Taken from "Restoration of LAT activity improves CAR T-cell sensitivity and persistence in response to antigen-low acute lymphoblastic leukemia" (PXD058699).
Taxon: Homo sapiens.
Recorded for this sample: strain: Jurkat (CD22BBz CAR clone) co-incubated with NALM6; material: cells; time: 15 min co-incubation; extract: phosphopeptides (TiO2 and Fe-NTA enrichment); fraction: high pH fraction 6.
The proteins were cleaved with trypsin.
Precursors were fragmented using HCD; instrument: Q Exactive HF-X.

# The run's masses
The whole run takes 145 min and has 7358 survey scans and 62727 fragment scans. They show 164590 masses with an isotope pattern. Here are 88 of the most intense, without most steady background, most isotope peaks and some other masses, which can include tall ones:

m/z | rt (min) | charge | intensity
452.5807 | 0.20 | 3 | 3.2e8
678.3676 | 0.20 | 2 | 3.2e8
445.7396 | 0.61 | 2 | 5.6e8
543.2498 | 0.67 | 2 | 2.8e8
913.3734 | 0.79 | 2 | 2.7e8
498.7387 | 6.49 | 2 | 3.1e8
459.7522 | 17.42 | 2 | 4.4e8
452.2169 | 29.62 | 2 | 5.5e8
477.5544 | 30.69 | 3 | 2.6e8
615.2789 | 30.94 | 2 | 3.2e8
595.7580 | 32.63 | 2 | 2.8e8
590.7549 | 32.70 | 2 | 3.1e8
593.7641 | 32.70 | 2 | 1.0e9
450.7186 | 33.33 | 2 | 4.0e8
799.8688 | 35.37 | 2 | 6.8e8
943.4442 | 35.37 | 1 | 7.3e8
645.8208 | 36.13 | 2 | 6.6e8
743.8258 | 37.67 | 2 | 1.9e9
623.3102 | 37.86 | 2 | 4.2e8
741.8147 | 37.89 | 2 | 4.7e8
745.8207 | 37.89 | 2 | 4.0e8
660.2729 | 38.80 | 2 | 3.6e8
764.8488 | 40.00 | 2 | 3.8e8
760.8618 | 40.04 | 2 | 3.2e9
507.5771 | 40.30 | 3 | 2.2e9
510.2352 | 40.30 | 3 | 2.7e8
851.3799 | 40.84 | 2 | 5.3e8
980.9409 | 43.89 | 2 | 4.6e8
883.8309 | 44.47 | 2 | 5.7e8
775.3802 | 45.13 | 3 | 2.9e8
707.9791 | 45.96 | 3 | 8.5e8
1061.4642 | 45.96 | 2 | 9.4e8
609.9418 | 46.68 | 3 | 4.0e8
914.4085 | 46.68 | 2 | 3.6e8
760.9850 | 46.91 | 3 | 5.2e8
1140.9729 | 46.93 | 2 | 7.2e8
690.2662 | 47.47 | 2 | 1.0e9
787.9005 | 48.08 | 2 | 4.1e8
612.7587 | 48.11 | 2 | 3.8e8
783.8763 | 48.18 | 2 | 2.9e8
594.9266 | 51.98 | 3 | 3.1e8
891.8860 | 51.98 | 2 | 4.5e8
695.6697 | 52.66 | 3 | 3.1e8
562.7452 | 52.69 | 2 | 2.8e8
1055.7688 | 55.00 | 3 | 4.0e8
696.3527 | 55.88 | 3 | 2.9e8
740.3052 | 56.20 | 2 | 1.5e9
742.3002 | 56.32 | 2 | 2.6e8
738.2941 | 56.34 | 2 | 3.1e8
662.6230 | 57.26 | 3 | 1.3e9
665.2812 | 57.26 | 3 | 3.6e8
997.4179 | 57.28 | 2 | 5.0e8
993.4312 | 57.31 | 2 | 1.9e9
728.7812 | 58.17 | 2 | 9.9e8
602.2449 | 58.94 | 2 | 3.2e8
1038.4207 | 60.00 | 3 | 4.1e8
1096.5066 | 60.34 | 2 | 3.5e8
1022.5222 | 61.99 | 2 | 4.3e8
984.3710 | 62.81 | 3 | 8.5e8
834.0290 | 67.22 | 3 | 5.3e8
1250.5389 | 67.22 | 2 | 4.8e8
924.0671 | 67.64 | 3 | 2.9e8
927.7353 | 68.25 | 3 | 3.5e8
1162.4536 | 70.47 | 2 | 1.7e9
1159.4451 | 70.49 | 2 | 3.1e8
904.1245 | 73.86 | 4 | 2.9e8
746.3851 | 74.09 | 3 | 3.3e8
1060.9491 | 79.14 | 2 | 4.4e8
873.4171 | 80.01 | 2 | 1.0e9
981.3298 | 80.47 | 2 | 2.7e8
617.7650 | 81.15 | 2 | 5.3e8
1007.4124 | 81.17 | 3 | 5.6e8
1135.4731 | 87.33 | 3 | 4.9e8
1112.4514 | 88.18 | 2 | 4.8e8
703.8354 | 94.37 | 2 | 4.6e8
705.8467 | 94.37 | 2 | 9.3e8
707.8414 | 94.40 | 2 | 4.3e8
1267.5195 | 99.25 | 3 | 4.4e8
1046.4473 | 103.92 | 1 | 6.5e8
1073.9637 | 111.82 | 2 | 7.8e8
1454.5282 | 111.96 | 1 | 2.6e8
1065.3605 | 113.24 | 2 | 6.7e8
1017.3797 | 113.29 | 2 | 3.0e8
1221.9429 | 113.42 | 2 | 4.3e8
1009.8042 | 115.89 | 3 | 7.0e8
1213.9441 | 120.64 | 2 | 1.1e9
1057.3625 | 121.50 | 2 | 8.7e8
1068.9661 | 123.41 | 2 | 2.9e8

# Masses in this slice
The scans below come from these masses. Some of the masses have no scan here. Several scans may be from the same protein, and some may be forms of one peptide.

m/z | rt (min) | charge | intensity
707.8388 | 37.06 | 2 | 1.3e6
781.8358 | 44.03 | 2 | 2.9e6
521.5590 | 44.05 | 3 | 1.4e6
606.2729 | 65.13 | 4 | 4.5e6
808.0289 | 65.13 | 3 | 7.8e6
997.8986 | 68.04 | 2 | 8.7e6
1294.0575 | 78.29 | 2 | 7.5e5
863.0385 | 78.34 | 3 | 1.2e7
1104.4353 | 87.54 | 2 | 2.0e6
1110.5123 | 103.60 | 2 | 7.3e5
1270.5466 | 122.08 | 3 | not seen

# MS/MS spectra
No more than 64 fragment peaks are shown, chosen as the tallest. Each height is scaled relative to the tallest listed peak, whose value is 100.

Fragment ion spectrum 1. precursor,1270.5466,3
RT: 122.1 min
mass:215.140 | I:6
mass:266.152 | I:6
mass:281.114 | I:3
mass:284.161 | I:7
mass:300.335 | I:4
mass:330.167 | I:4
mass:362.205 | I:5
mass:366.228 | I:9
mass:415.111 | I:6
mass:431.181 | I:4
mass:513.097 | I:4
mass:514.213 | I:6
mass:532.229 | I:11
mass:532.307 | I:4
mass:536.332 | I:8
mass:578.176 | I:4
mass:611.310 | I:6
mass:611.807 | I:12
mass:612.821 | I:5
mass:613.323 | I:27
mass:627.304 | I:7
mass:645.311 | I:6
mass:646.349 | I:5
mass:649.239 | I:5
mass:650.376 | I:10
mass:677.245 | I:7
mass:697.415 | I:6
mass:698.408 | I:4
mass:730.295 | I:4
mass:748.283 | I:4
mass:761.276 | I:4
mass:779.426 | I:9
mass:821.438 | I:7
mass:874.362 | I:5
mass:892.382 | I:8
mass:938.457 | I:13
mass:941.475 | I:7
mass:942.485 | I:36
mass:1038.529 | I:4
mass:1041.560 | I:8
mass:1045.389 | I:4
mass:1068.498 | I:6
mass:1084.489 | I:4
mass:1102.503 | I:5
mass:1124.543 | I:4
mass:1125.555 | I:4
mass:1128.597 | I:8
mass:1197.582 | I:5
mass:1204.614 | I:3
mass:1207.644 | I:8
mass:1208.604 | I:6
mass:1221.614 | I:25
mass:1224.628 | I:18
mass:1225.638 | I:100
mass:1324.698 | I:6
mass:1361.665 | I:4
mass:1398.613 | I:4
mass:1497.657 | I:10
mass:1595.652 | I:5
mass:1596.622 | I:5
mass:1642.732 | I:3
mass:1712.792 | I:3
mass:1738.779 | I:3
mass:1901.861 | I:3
Ion assignments:
- 215.140: b2
- 266.152: internal-VPS-18
- 284.161: internal-VPS
- 330.167: b3
- 366.228: y3
- 431.181: internal-LDSD
- 514.213: b5-18
- 532.229: b5
- 536.332: y5
- 613.323: y11^2
- 627.304: b6-18
- 645.311: b6
- 650.376: y6
- 779.426: y7
- 874.362: b8-18
- 892.382: b8
- 942.485: y8
- 1041.560: y9
- 1084.489: b10-18
- 1102.503: b10
- 1128.597: y10
- 1197.582: b11-18
- 1207.644: y11-18
- 1208.604: y11-17
- 1225.638: y11
- 1324.698: y12
- 1712.792: b16-98
- 1738.779: y16-98
- 1901.861: y17-98
Candidates, best first:
#1 TLDSDISC[Carbamidomethyl]PLLES[Phospho]DLAYS[Phospho]DDDVPSVYENGLSQK[Label:2H(4)]: 80%
#2 TLDSDIS[Phospho]C[Carbamidomethyl]PLLESDLAYS[Phospho]DDDVPSVYENGLSQK[Label:2H(4)]: 5%
#3 TLDSDISC[Carbamidomethyl]PLLESDLAY[Phospho]S[Phospho]DDDVPSVYENGLSQK[Label:2H(4)]: 5%
#4 TLDSDISC[Carbamidomethyl]PLLES[Phospho]DLAY[Phospho]SDDDVPSVYENGLSQK[Label:2H(4)]: 5%
From: ATPase family AAA domain-containing protein 2 (ATAD2, Q6PL18)

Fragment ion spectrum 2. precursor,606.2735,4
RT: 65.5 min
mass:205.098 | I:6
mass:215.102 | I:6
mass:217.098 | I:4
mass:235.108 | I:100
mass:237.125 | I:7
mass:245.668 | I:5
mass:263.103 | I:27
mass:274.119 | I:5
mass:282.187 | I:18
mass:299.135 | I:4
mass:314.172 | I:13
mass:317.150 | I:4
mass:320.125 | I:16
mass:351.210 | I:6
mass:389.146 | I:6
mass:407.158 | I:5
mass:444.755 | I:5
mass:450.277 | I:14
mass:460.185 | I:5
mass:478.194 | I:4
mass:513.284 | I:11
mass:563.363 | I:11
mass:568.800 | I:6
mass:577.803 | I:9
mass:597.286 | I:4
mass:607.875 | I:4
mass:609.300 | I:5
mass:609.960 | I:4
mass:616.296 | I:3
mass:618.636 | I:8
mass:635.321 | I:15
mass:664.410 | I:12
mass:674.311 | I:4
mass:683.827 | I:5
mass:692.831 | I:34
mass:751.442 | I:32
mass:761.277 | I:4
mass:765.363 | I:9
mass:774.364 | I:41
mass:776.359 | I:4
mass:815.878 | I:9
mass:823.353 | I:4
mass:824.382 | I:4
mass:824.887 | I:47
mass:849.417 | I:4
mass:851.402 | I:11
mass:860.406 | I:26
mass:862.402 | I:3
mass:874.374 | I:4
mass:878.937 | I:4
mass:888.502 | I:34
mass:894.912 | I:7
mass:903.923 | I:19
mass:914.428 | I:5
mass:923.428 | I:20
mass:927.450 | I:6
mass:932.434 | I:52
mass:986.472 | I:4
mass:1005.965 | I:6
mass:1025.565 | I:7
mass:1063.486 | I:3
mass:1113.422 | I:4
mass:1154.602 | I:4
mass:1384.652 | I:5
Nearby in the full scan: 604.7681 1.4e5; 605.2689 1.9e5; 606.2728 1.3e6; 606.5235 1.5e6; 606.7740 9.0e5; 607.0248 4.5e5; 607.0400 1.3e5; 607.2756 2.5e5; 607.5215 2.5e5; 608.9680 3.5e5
Ion assignments:
- 205.098: internal-FG
- 215.102: internal-VD
- 235.108: internal-DF-28
- 263.103: internal-DF
- 282.187: y2
- 314.172: b3
- 320.125: internal-DFG
- 351.210: y3-98
- 407.158: internal-DFGS
- 444.755: y8-98^2
- 450.277: y4-98
- 513.284: y9-98^2
- 563.363: y5-98
- 577.803: y10-98^2
- 635.321: y11-98^2
- 664.410: y6-98
- 692.831: y12-98^2
- 751.442: y7-98
- 774.364: y13-98^2
- 823.353: y13^2
- 824.887: y14-98^2
- 849.417: y7
- 860.406: y15-98^2
- 888.502: y8-98
- 903.923: y16-98^2
- 932.434: y17-98^2
- 986.472: y8
- 1005.965: y18-98^2
- 1025.565: y9-98
- 1063.486: y19-98^2
- 1154.602: y10-98
- 1384.652: y12-98
Candidates, best first:
#1 VVDFGSATYDDEHHSTLVS[Phospho]TR[Label:13C(6)]: 95%
From: Dual specificity protein kinase CLK4 (CLK4, Q9HAZ1) (or a close relative)

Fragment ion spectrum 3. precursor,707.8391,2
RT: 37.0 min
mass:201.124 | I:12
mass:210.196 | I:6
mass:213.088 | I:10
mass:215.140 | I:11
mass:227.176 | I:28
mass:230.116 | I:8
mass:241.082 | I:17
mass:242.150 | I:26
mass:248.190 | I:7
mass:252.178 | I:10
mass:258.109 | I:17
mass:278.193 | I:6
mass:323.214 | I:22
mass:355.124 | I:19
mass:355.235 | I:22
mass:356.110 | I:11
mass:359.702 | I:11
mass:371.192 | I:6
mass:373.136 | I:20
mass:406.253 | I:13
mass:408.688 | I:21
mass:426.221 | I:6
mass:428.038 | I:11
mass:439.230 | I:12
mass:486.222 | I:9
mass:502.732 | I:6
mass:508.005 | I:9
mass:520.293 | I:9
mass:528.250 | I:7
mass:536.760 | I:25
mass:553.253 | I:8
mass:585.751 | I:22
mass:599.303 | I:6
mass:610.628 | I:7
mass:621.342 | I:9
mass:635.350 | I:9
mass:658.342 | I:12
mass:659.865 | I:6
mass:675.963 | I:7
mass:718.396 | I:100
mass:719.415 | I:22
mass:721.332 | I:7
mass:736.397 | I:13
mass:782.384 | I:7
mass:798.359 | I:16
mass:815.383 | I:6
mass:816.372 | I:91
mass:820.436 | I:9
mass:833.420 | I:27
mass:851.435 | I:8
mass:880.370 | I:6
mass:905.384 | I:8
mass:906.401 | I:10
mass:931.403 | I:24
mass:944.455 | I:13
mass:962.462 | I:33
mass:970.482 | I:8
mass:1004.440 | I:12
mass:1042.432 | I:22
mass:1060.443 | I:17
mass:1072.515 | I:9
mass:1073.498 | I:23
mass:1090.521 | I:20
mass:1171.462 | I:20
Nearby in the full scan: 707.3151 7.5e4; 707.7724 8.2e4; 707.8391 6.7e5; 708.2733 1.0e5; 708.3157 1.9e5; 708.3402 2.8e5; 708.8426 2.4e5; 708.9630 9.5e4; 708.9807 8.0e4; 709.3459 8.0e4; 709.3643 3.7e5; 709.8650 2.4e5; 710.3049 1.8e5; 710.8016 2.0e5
Ion assignments:
- 213.088: internal-DP
- 227.176: b2
- 230.116: internal-QE-28
- 242.150: internal-LQ
- 252.178: y2
- 258.109: internal-QE
- 323.214: y3
- 355.124: internal-QED-18
- 355.235: b3
- 359.702: y7-98^2
- 371.192: internal-LQE
- 373.136: internal-QED
- 406.253: y4-98
- 408.688: y7^2
- 486.222: y4-18
- 520.293: y5-98
- 585.751: y10-18^2
- 599.303: b5
- 621.342: y6-98
- 718.396: y7-98
- 798.359: y7-18
- 816.372: y7
- 833.420: y8-98
- 931.403: y8
- 962.462: y9-98
- 1042.432: y9-18
- 1060.443: y9
- 1090.521: y10-98
Candidates, best first:
#1 ILQEDPTNT[Phospho]AAR[Label:13C(6)]: 95%
From: ER membrane protein complex subunit 2 (EMC2, Q15006)

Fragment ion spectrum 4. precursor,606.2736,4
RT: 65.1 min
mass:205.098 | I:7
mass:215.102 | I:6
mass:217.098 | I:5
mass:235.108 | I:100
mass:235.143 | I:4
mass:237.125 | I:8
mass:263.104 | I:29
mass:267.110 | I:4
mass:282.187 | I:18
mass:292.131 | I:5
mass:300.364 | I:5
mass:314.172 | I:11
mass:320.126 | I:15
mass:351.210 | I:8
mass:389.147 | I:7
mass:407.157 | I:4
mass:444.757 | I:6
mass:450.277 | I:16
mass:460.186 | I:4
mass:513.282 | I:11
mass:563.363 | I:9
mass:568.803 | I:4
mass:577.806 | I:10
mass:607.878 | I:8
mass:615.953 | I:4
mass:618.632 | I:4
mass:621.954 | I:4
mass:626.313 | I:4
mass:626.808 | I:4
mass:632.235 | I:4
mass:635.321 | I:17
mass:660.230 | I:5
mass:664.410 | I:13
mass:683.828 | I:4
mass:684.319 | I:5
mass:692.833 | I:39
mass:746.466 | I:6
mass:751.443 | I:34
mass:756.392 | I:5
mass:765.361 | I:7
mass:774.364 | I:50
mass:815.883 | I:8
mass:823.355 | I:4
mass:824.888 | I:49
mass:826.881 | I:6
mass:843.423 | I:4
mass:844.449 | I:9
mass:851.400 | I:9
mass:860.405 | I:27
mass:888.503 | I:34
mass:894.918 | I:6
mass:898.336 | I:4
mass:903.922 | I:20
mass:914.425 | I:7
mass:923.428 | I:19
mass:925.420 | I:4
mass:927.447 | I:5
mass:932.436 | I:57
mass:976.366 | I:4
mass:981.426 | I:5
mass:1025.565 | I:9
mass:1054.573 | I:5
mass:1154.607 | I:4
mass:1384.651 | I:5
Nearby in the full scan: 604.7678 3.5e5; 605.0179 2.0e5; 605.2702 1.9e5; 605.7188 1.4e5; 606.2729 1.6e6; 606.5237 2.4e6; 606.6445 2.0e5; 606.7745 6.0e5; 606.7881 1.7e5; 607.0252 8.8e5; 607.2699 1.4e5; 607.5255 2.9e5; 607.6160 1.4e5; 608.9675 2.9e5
Same precursor as scan 2 and at about the same time. Shared peaks include scan 2's b3, y2 and y13^2.
Ion assignments:
- 205.098: internal-FG
- 215.102: internal-VD
- 235.108: internal-DF-28
- 263.104: internal-DF
- 267.110: internal-EH
- 282.187: y2
- 292.131: internal-FGS
- 314.172: b3
- 320.126: internal-DFG
- 351.210: y3-98
- 407.157: internal-DFGS
- 444.757: y8-98^2
- 450.277: y4-98
- 513.282: y9-98^2
- 563.363: y5-98
- 577.806: y10-98^2
- 635.321: y11-98^2
- 664.410: y6-98
- 692.833: y12-98^2
- 751.443: y7-98
- 774.364: y13-98^2
- 823.355: y13^2
- 824.888: y14-98^2
- 860.405: y15-98^2
- 888.503: y8-98
- 903.922: y16-98^2
- 932.436: y17-98^2
- 981.426: y17^2
- 1025.565: y9-98
- 1154.607: y10-98
- 1384.651: y12-98
Candidates, best first:
#1 VVDFGSATYDDEHHSTLVS[Phospho]TR[Label:13C(6)]: 95%
#2 VVDFGSATYDDEHHSTLVST[Phospho]R[Label:13C(6)]: 5%
From: Dual specificity protein kinase CLK4 (CLK4, Q9HAZ1) (or a close relative)

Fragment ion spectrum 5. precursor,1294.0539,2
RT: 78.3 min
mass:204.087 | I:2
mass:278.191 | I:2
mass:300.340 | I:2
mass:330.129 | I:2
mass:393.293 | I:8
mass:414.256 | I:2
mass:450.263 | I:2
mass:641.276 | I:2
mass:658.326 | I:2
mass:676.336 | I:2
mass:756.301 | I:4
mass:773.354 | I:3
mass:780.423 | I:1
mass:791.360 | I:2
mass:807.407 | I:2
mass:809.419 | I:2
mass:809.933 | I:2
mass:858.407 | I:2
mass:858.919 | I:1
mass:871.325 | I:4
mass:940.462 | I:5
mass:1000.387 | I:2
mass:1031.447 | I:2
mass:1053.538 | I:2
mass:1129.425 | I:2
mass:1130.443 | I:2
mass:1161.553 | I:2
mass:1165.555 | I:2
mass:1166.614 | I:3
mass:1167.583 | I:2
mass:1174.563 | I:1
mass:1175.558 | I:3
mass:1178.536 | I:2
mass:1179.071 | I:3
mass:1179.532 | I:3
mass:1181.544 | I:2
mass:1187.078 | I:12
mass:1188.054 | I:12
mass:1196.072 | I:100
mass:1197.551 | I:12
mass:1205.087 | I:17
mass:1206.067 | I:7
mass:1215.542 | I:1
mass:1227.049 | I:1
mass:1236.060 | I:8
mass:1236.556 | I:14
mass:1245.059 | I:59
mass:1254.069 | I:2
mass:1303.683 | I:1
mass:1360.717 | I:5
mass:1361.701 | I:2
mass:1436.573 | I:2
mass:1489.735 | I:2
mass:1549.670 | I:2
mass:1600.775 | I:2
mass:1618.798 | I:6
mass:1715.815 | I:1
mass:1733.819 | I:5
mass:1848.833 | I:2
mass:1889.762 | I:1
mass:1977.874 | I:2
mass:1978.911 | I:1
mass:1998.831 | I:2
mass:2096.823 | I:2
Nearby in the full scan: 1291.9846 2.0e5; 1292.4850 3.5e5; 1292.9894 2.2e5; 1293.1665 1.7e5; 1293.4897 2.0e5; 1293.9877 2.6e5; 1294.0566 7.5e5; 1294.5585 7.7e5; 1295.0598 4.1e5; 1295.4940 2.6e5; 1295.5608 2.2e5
Ion assignments:
- 330.129: b2
- 393.293: y3
- 641.276: b5-98
- 756.301: b6-98
- 780.423: y7
- 858.407: y15-18^2
- 871.325: b7-98
- 940.462: y8
- 1000.387: b8-98
- 1053.538: y9
- 1129.425: b9-98
- 1161.553: y20-98^2
- 1166.614: y10
- 1245.059: precursor-98^2
- 1303.683: y11
- 1360.717: y12
- 1436.573: b12-98
- 1489.735: y13
- 1549.670: b13-98
- 1600.775: y14-18
- 1618.798: y14
- 1715.815: y15-18
- 1733.819: y15
- 1848.833: y16
- 1977.874: y17
- 2096.823: b18-98
Candidates, best first:
#1 S[Phospho]R[Label:13C(6)]S[Phospho]IEDDEEGHLIC[Carbamidomethyl]QSGDVLR[Label:13C(6)]: 99%
From: Dual specificity protein kinase CLK4 (CLK4, Q9HAZ1)

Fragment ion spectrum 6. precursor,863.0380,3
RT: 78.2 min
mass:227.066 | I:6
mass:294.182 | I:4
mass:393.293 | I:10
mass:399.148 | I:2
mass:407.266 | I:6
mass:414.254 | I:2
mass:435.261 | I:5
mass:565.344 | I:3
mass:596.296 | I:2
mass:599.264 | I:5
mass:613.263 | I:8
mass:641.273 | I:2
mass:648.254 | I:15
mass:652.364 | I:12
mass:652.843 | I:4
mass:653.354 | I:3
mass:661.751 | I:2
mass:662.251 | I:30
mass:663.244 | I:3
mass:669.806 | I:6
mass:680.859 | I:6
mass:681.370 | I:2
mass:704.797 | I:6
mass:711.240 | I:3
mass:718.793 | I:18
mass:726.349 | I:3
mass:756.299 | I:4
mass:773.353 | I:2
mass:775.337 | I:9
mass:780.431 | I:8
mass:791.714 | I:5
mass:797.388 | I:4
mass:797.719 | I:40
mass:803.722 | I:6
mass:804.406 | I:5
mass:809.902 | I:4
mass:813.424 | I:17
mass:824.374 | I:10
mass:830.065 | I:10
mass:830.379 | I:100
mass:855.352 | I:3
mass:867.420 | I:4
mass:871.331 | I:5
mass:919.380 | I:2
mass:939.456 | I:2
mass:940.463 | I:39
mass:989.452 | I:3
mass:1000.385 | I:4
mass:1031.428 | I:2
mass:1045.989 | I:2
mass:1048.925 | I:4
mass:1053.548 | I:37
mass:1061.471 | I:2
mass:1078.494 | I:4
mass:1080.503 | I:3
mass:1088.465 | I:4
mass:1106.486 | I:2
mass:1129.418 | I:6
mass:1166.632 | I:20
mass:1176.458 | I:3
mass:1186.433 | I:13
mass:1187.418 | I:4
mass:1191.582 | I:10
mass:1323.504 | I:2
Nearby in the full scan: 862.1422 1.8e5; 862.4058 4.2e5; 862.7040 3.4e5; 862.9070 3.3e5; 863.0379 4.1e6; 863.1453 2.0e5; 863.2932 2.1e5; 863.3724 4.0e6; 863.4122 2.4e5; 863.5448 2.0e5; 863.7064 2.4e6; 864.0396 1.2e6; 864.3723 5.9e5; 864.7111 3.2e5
The same neutral mass as scan 5, at another charge and at about the same time. Recurring here: that scan's y3, y7, y8, y9 and y10.
Ion assignments:
- 393.293: y3
- 399.148: b3-98
- 565.344: y5
- 641.273: b5-98
- 662.251: b11-98^2
- 680.859: y12^2
- 711.240: b11^2
- 718.793: b12-98^2
- 756.299: b6-98
- 775.337: b13-98^2
- 780.431: y7
- 809.902: y14^2
- 830.379: precursor-98^3
- 855.352: b14-98^2
- 867.420: y15^2
- 871.331: b7-98
- 919.380: b15-98^2
- 940.463: y8
- 989.452: y17^2
- 1045.989: y18^2
- 1048.925: b18-98^2
- 1053.548: y9
- 1080.503: y19-98^2
- 1129.418: b9-98
- 1166.632: y10
- 1186.433: b10-98
- 1323.504: b11-98
Candidates, best first:
#1 S[Phospho]R[Label:13C(6)]S[Phospho]IEDDEEGHLIC[Carbamidomethyl]QSGDVLR[Label:13C(6)]: 99%
From: Dual specificity protein kinase CLK4 (CLK4, Q9HAZ1)

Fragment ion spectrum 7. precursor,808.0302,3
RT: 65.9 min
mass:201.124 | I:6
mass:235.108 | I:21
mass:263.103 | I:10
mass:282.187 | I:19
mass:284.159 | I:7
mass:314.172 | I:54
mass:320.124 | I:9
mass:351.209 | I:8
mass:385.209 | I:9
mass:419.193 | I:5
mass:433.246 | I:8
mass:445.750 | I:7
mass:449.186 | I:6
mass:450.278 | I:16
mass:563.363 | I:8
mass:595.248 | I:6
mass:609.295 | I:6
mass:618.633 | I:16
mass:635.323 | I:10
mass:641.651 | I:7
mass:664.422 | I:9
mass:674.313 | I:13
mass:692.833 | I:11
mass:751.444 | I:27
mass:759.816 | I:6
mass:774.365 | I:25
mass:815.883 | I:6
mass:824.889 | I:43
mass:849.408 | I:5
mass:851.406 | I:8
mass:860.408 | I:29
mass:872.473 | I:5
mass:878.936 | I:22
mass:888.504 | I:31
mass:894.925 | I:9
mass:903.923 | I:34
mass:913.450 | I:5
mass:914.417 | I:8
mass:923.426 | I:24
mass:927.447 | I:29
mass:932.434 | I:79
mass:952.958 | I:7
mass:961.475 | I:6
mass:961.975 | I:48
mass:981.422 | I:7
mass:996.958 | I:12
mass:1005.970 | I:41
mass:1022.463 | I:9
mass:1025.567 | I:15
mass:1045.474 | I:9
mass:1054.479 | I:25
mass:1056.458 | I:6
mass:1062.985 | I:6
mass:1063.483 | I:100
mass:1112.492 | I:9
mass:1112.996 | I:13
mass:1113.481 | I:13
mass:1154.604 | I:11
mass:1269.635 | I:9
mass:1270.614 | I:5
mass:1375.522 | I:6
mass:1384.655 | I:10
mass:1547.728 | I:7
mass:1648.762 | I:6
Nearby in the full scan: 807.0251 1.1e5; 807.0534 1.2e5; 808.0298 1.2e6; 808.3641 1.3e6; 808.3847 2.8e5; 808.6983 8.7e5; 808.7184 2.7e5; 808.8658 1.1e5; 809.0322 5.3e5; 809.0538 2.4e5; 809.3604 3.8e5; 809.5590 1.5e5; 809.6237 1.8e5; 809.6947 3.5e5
Same neutral mass as scan 4, at another charge. The peaks in common include scan 4's b3, y2 and y17^2.
Ion assignments:
- 235.108: internal-DF-28
- 263.103: internal-DF
- 282.187: y2
- 314.172: b3
- 320.124: internal-DFG
- 351.209: y3-98
- 419.193: internal-VDFG
- 449.186: y3
- 450.278: y4-98
- 563.363: y5-98
- 635.323: y11-98^2
- 692.833: y12-98^2
- 751.444: y7-98
- 774.365: y13-98^2
- 824.889: y14-98^2
- 860.408: y15-98^2
- 888.504: y8-98
- 903.923: y16-98^2
- 932.434: y17-98^2
- 981.422: y17^2
- 1005.970: y18-98^2
- 1025.567: y9-98
- 1063.483: y19-98^2
- 1154.604: y10-98
- 1269.635: y11-98
- 1384.655: y12-98
- 1547.728: y13-98
- 1648.762: y14-98
Candidates, best first:
#1 VVDFGSATYDDEHHSTLVS[Phospho]TR[Label:13C(6)]: 95%
From: Dual specificity protein kinase CLK4 (CLK4, Q9HAZ1) (or a close relative)

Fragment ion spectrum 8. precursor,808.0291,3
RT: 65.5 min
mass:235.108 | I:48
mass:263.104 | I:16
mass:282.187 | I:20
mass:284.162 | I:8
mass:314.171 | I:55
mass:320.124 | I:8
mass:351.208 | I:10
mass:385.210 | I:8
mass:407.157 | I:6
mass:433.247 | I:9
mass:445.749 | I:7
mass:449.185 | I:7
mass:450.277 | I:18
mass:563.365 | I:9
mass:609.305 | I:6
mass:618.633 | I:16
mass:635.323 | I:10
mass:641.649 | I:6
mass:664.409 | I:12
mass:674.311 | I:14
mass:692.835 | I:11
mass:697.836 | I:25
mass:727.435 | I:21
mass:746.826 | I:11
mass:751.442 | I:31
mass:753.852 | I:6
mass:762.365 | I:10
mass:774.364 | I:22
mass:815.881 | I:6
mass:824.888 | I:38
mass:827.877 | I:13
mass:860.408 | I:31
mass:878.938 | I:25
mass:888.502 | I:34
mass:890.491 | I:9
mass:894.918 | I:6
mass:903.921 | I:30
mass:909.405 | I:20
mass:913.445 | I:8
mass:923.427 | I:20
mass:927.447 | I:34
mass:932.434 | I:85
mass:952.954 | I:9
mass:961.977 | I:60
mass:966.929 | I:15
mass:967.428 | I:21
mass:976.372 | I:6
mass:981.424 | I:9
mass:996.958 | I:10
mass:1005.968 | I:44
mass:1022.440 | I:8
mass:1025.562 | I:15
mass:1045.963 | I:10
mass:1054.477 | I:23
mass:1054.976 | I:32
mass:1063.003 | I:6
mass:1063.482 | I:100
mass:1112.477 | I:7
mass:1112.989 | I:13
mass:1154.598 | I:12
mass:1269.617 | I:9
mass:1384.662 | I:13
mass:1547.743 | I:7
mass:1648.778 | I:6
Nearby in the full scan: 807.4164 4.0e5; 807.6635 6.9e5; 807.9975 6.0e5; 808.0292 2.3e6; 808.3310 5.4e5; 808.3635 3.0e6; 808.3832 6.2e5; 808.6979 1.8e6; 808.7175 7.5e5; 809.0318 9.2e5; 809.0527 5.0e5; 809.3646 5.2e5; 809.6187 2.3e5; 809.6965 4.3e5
Same neutral mass as scan 4, at another charge and at about the same time. Shared peaks include scan 4's b3, y2 and y17^2.
Ion assignments:
- 235.108: internal-DF-28
- 263.104: internal-DF
- 282.187: y2
- 314.171: b3
- 320.124: internal-DFG
- 351.208: y3-98
- 407.157: internal-DFGS
- 449.185: y3
- 450.277: y4-98
- 563.365: y5-98
- 635.323: y11-98^2
- 664.409: y6-98
- 692.835: y12-98^2
- 751.442: y7-98
- 774.364: y13-98^2
- 824.888: y14-98^2
- 860.408: y15-98^2
- 888.502: y8-98
- 903.921: y16-98^2
- 909.405: y15^2
- 932.434: y17-98^2
- 981.424: y17^2
- 1005.968: y18-98^2
- 1025.562: y9-98
- 1045.963: y18-18^2
- 1063.482: y19-98^2
- 1112.477: y19^2
- 1154.598: y10-98
- 1269.617: y11-98
- 1384.662: y12-98
- 1547.743: y13-98
- 1648.778: y14-98
Candidates, best first:
#1 VVDFGSATYDDEHHSTLVS[Phospho]TR[Label:13C(6)]: 90%
#2 VVDFGSATYDDEHHSTLVST[Phospho]R[Label:13C(6)]: 10%
From: Dual specificity protein kinase CLK4 (CLK4, Q9HAZ1) (or a close relative)

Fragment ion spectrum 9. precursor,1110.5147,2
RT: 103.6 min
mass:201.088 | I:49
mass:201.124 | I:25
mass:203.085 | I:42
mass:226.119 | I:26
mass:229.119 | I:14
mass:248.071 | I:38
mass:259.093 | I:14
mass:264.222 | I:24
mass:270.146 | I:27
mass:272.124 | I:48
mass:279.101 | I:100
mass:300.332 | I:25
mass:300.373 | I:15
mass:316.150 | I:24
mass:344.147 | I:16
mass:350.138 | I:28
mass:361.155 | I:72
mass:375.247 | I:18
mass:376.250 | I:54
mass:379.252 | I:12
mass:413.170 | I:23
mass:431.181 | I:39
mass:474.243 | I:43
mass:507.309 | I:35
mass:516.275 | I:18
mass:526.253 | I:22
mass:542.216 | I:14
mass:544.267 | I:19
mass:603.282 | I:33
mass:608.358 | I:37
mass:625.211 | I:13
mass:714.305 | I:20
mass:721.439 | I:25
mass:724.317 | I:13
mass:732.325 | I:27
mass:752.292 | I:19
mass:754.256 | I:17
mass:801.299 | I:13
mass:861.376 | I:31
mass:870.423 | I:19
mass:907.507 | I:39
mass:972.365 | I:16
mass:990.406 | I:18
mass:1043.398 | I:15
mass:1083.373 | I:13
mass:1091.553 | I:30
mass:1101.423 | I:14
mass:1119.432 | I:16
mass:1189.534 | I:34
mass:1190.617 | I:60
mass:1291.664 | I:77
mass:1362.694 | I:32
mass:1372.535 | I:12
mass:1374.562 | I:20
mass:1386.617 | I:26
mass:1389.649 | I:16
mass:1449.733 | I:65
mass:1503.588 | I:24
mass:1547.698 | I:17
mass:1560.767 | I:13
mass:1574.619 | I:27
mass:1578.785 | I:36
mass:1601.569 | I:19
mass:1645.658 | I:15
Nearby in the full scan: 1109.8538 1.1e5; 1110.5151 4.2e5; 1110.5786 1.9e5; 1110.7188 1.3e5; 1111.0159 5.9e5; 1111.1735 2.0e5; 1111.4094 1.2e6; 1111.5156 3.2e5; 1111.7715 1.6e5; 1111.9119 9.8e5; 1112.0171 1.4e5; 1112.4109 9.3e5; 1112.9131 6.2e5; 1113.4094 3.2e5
Ion assignments:
- 201.124: b2
- 264.222: y2
- 316.150: b3
- 344.147: internal-LDD
- 379.252: y3
- 413.170: b4-18
- 431.181: b4
- 507.309: y5
- 526.253: b5-18
- 544.267: b5
- 608.358: y6
- 721.439: y7
- 907.507: y9
- 1091.553: y11-98
- 1189.534: y11
- 1190.617: y12-98
- 1291.664: y13-98
- 1362.694: y14-98
- 1389.649: y13
- 1449.733: y15-98
- 1547.698: y15
- 1578.785: y16-98
Candidates, best first:
#1 SLDDLESATVS[Phospho]DGELTGADLK[Label:2H(4)]: 99%
From: Regulator of G-protein signaling 12 (RGS12, O14924)

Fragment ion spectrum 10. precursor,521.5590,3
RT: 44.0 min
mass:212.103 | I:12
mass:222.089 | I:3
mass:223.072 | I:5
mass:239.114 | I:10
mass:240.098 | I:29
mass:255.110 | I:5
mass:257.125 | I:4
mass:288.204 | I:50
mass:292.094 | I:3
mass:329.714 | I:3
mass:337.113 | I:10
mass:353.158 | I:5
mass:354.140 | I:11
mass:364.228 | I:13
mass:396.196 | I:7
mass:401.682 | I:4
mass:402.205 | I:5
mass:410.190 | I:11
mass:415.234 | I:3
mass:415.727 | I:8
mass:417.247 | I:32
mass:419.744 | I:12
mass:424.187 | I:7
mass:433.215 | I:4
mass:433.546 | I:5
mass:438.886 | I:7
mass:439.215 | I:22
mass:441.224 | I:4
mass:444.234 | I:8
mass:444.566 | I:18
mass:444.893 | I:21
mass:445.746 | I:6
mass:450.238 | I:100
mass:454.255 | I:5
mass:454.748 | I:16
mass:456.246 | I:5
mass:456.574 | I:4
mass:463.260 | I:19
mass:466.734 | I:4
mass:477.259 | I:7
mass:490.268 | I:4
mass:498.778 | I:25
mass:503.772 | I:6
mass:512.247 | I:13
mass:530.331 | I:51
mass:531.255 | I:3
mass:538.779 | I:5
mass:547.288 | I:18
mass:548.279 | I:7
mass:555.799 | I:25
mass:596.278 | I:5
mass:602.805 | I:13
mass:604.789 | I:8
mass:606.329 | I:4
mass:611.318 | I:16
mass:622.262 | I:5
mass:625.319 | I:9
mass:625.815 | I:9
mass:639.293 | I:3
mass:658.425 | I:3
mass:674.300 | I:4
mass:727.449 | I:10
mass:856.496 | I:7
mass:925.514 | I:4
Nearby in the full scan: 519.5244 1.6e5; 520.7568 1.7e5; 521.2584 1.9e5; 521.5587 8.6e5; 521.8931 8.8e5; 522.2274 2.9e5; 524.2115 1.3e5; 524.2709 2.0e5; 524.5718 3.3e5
Ion assignments:
- 239.114: b2-18
- 240.098: b2-17
- 257.125: b2
- 288.204: y2
- 329.714: y5^2
- 353.158: b3-18
- 354.140: b3-17
- 364.228: y6-98^2
- 417.247: y3
- 512.247: y8-98^2
- 530.331: y4
- 604.789: y10-98^2
- 658.425: y5
- 727.449: y6-98
- 856.496: y7-98
Candidates, best first:
#1 QQNAS[Phospho]ES[Phospho]KLELR: 99%
From: ATPase family AAA domain-containing protein 2 (ATAD2, Q6PL18)

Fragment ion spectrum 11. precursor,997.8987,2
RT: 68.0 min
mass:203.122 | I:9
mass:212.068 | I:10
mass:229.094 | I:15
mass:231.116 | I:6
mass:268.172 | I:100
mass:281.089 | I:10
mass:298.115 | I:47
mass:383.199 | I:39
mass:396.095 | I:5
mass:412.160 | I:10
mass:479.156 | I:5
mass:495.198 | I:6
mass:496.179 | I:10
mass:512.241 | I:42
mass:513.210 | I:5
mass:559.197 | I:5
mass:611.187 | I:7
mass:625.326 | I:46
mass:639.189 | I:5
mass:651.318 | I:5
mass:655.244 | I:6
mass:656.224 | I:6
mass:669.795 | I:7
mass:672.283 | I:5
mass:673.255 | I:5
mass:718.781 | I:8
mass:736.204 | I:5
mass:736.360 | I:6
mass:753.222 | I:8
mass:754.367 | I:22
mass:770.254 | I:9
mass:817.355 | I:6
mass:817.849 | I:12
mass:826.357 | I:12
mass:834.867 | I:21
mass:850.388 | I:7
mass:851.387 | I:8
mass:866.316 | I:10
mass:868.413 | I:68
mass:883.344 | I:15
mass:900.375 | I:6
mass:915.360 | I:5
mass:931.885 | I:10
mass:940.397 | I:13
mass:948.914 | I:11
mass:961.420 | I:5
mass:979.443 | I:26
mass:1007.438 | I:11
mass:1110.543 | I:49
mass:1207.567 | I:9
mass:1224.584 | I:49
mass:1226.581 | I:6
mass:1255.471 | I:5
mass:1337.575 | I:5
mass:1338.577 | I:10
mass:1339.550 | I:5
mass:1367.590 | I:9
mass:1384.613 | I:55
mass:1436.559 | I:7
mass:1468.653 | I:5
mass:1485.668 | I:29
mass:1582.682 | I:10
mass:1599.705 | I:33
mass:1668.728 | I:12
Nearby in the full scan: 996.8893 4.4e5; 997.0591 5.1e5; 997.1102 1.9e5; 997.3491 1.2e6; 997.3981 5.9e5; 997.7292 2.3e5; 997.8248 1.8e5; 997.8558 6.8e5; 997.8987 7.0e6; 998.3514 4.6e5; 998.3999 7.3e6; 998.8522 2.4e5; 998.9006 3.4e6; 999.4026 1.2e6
Ion assignments:
- 212.068: b2-17
- 229.094: b2
- 268.172: y2
- 298.115: b3-98
- 383.199: y3
- 396.095: b3
- 412.160: b4-98
- 512.241: y4
- 513.210: b5-98
- 611.187: b5
- 625.326: y5
- 736.360: y6-18
- 754.367: y6
- 834.867: y14-98^2
- 851.387: y7-17
- 868.413: y7
- 948.914: precursor-98^2
- 979.443: y8-18
- 1110.543: y9
- 1207.567: y10-17
- 1224.584: y10
- 1367.590: y11-17
- 1384.613: y11
- 1485.668: y12
- 1582.682: y13-17
- 1599.705: y13
- 1668.728: y14-98
Candidates, best first:
#1 NNS[Phospho]NTC[Carbamidomethyl]NIENELEDSR[Label:13C(6)]: 99%
From: ATPase family AAA domain-containing protein 2 (ATAD2, Q6PL18)

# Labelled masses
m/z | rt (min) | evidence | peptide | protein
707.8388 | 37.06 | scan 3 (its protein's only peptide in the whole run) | ILQEDPTNT[Phospho]AAR[Label:13C(6)] | EMC2 (rests on one peptide)
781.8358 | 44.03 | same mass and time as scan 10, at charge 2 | QQNAS[Phospho]ES[Phospho]KLELR | ATAD2
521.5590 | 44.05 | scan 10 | QQNAS[Phospho]ES[Phospho]KLELR | ATAD2
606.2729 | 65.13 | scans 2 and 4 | VVDFGSATYDDEHHSTLVS[Phospho]TR[Label:13C(6)] | CLK4 (or a close relative)
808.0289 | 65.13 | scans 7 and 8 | VVDFGSATYDDEHHSTLVS[Phospho]TR[Label:13C(6)] | CLK4 (or a close relative)
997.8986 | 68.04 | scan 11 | NNS[Phospho]NTC[Carbamidomethyl]NIENELEDSR[Label:13C(6)] | ATAD2
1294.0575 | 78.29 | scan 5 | S[Phospho]R[Label:13C(6)]S[Phospho]IEDDEEGHLIC[Carbamidomethyl]QSGDVLR[Label:13C(6)] | CLK4
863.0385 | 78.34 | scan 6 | S[Phospho]R[Label:13C(6)]S[Phospho]IEDDEEGHLIC[Carbamidomethyl]QSGDVLR[Label:13C(6)] | CLK4
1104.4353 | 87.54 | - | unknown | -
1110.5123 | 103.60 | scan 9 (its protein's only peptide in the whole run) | SLDDLESATVS[Phospho]DGELTGADLK[Label:2H(4)] | RGS12 (rests on one peptide)
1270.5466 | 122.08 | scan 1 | TLDSDISC[Carbamidomethyl]PLLES[Phospho]DLAYS[Phospho]DDDVPSVYENGLSQK[Label:2H(4)] (site uncertain) | ATAD2

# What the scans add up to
- Scans 1, 10 and 11: 3 peptides of ATPase family AAA domain-containing protein 2 (ATAD2, Q6PL18). These scans cover residues 734-766 and 1229-1256 of its 1390 residues.
- Scans 2, 4, 5, 6, 7 and 8: 2 peptides of Dual specificity protein kinase CLK4 (CLK4, Q9HAZ1). These scans cover residues 136-156 and 321-341 of its 481 residues. 1 of the peptides could also come from a close relative.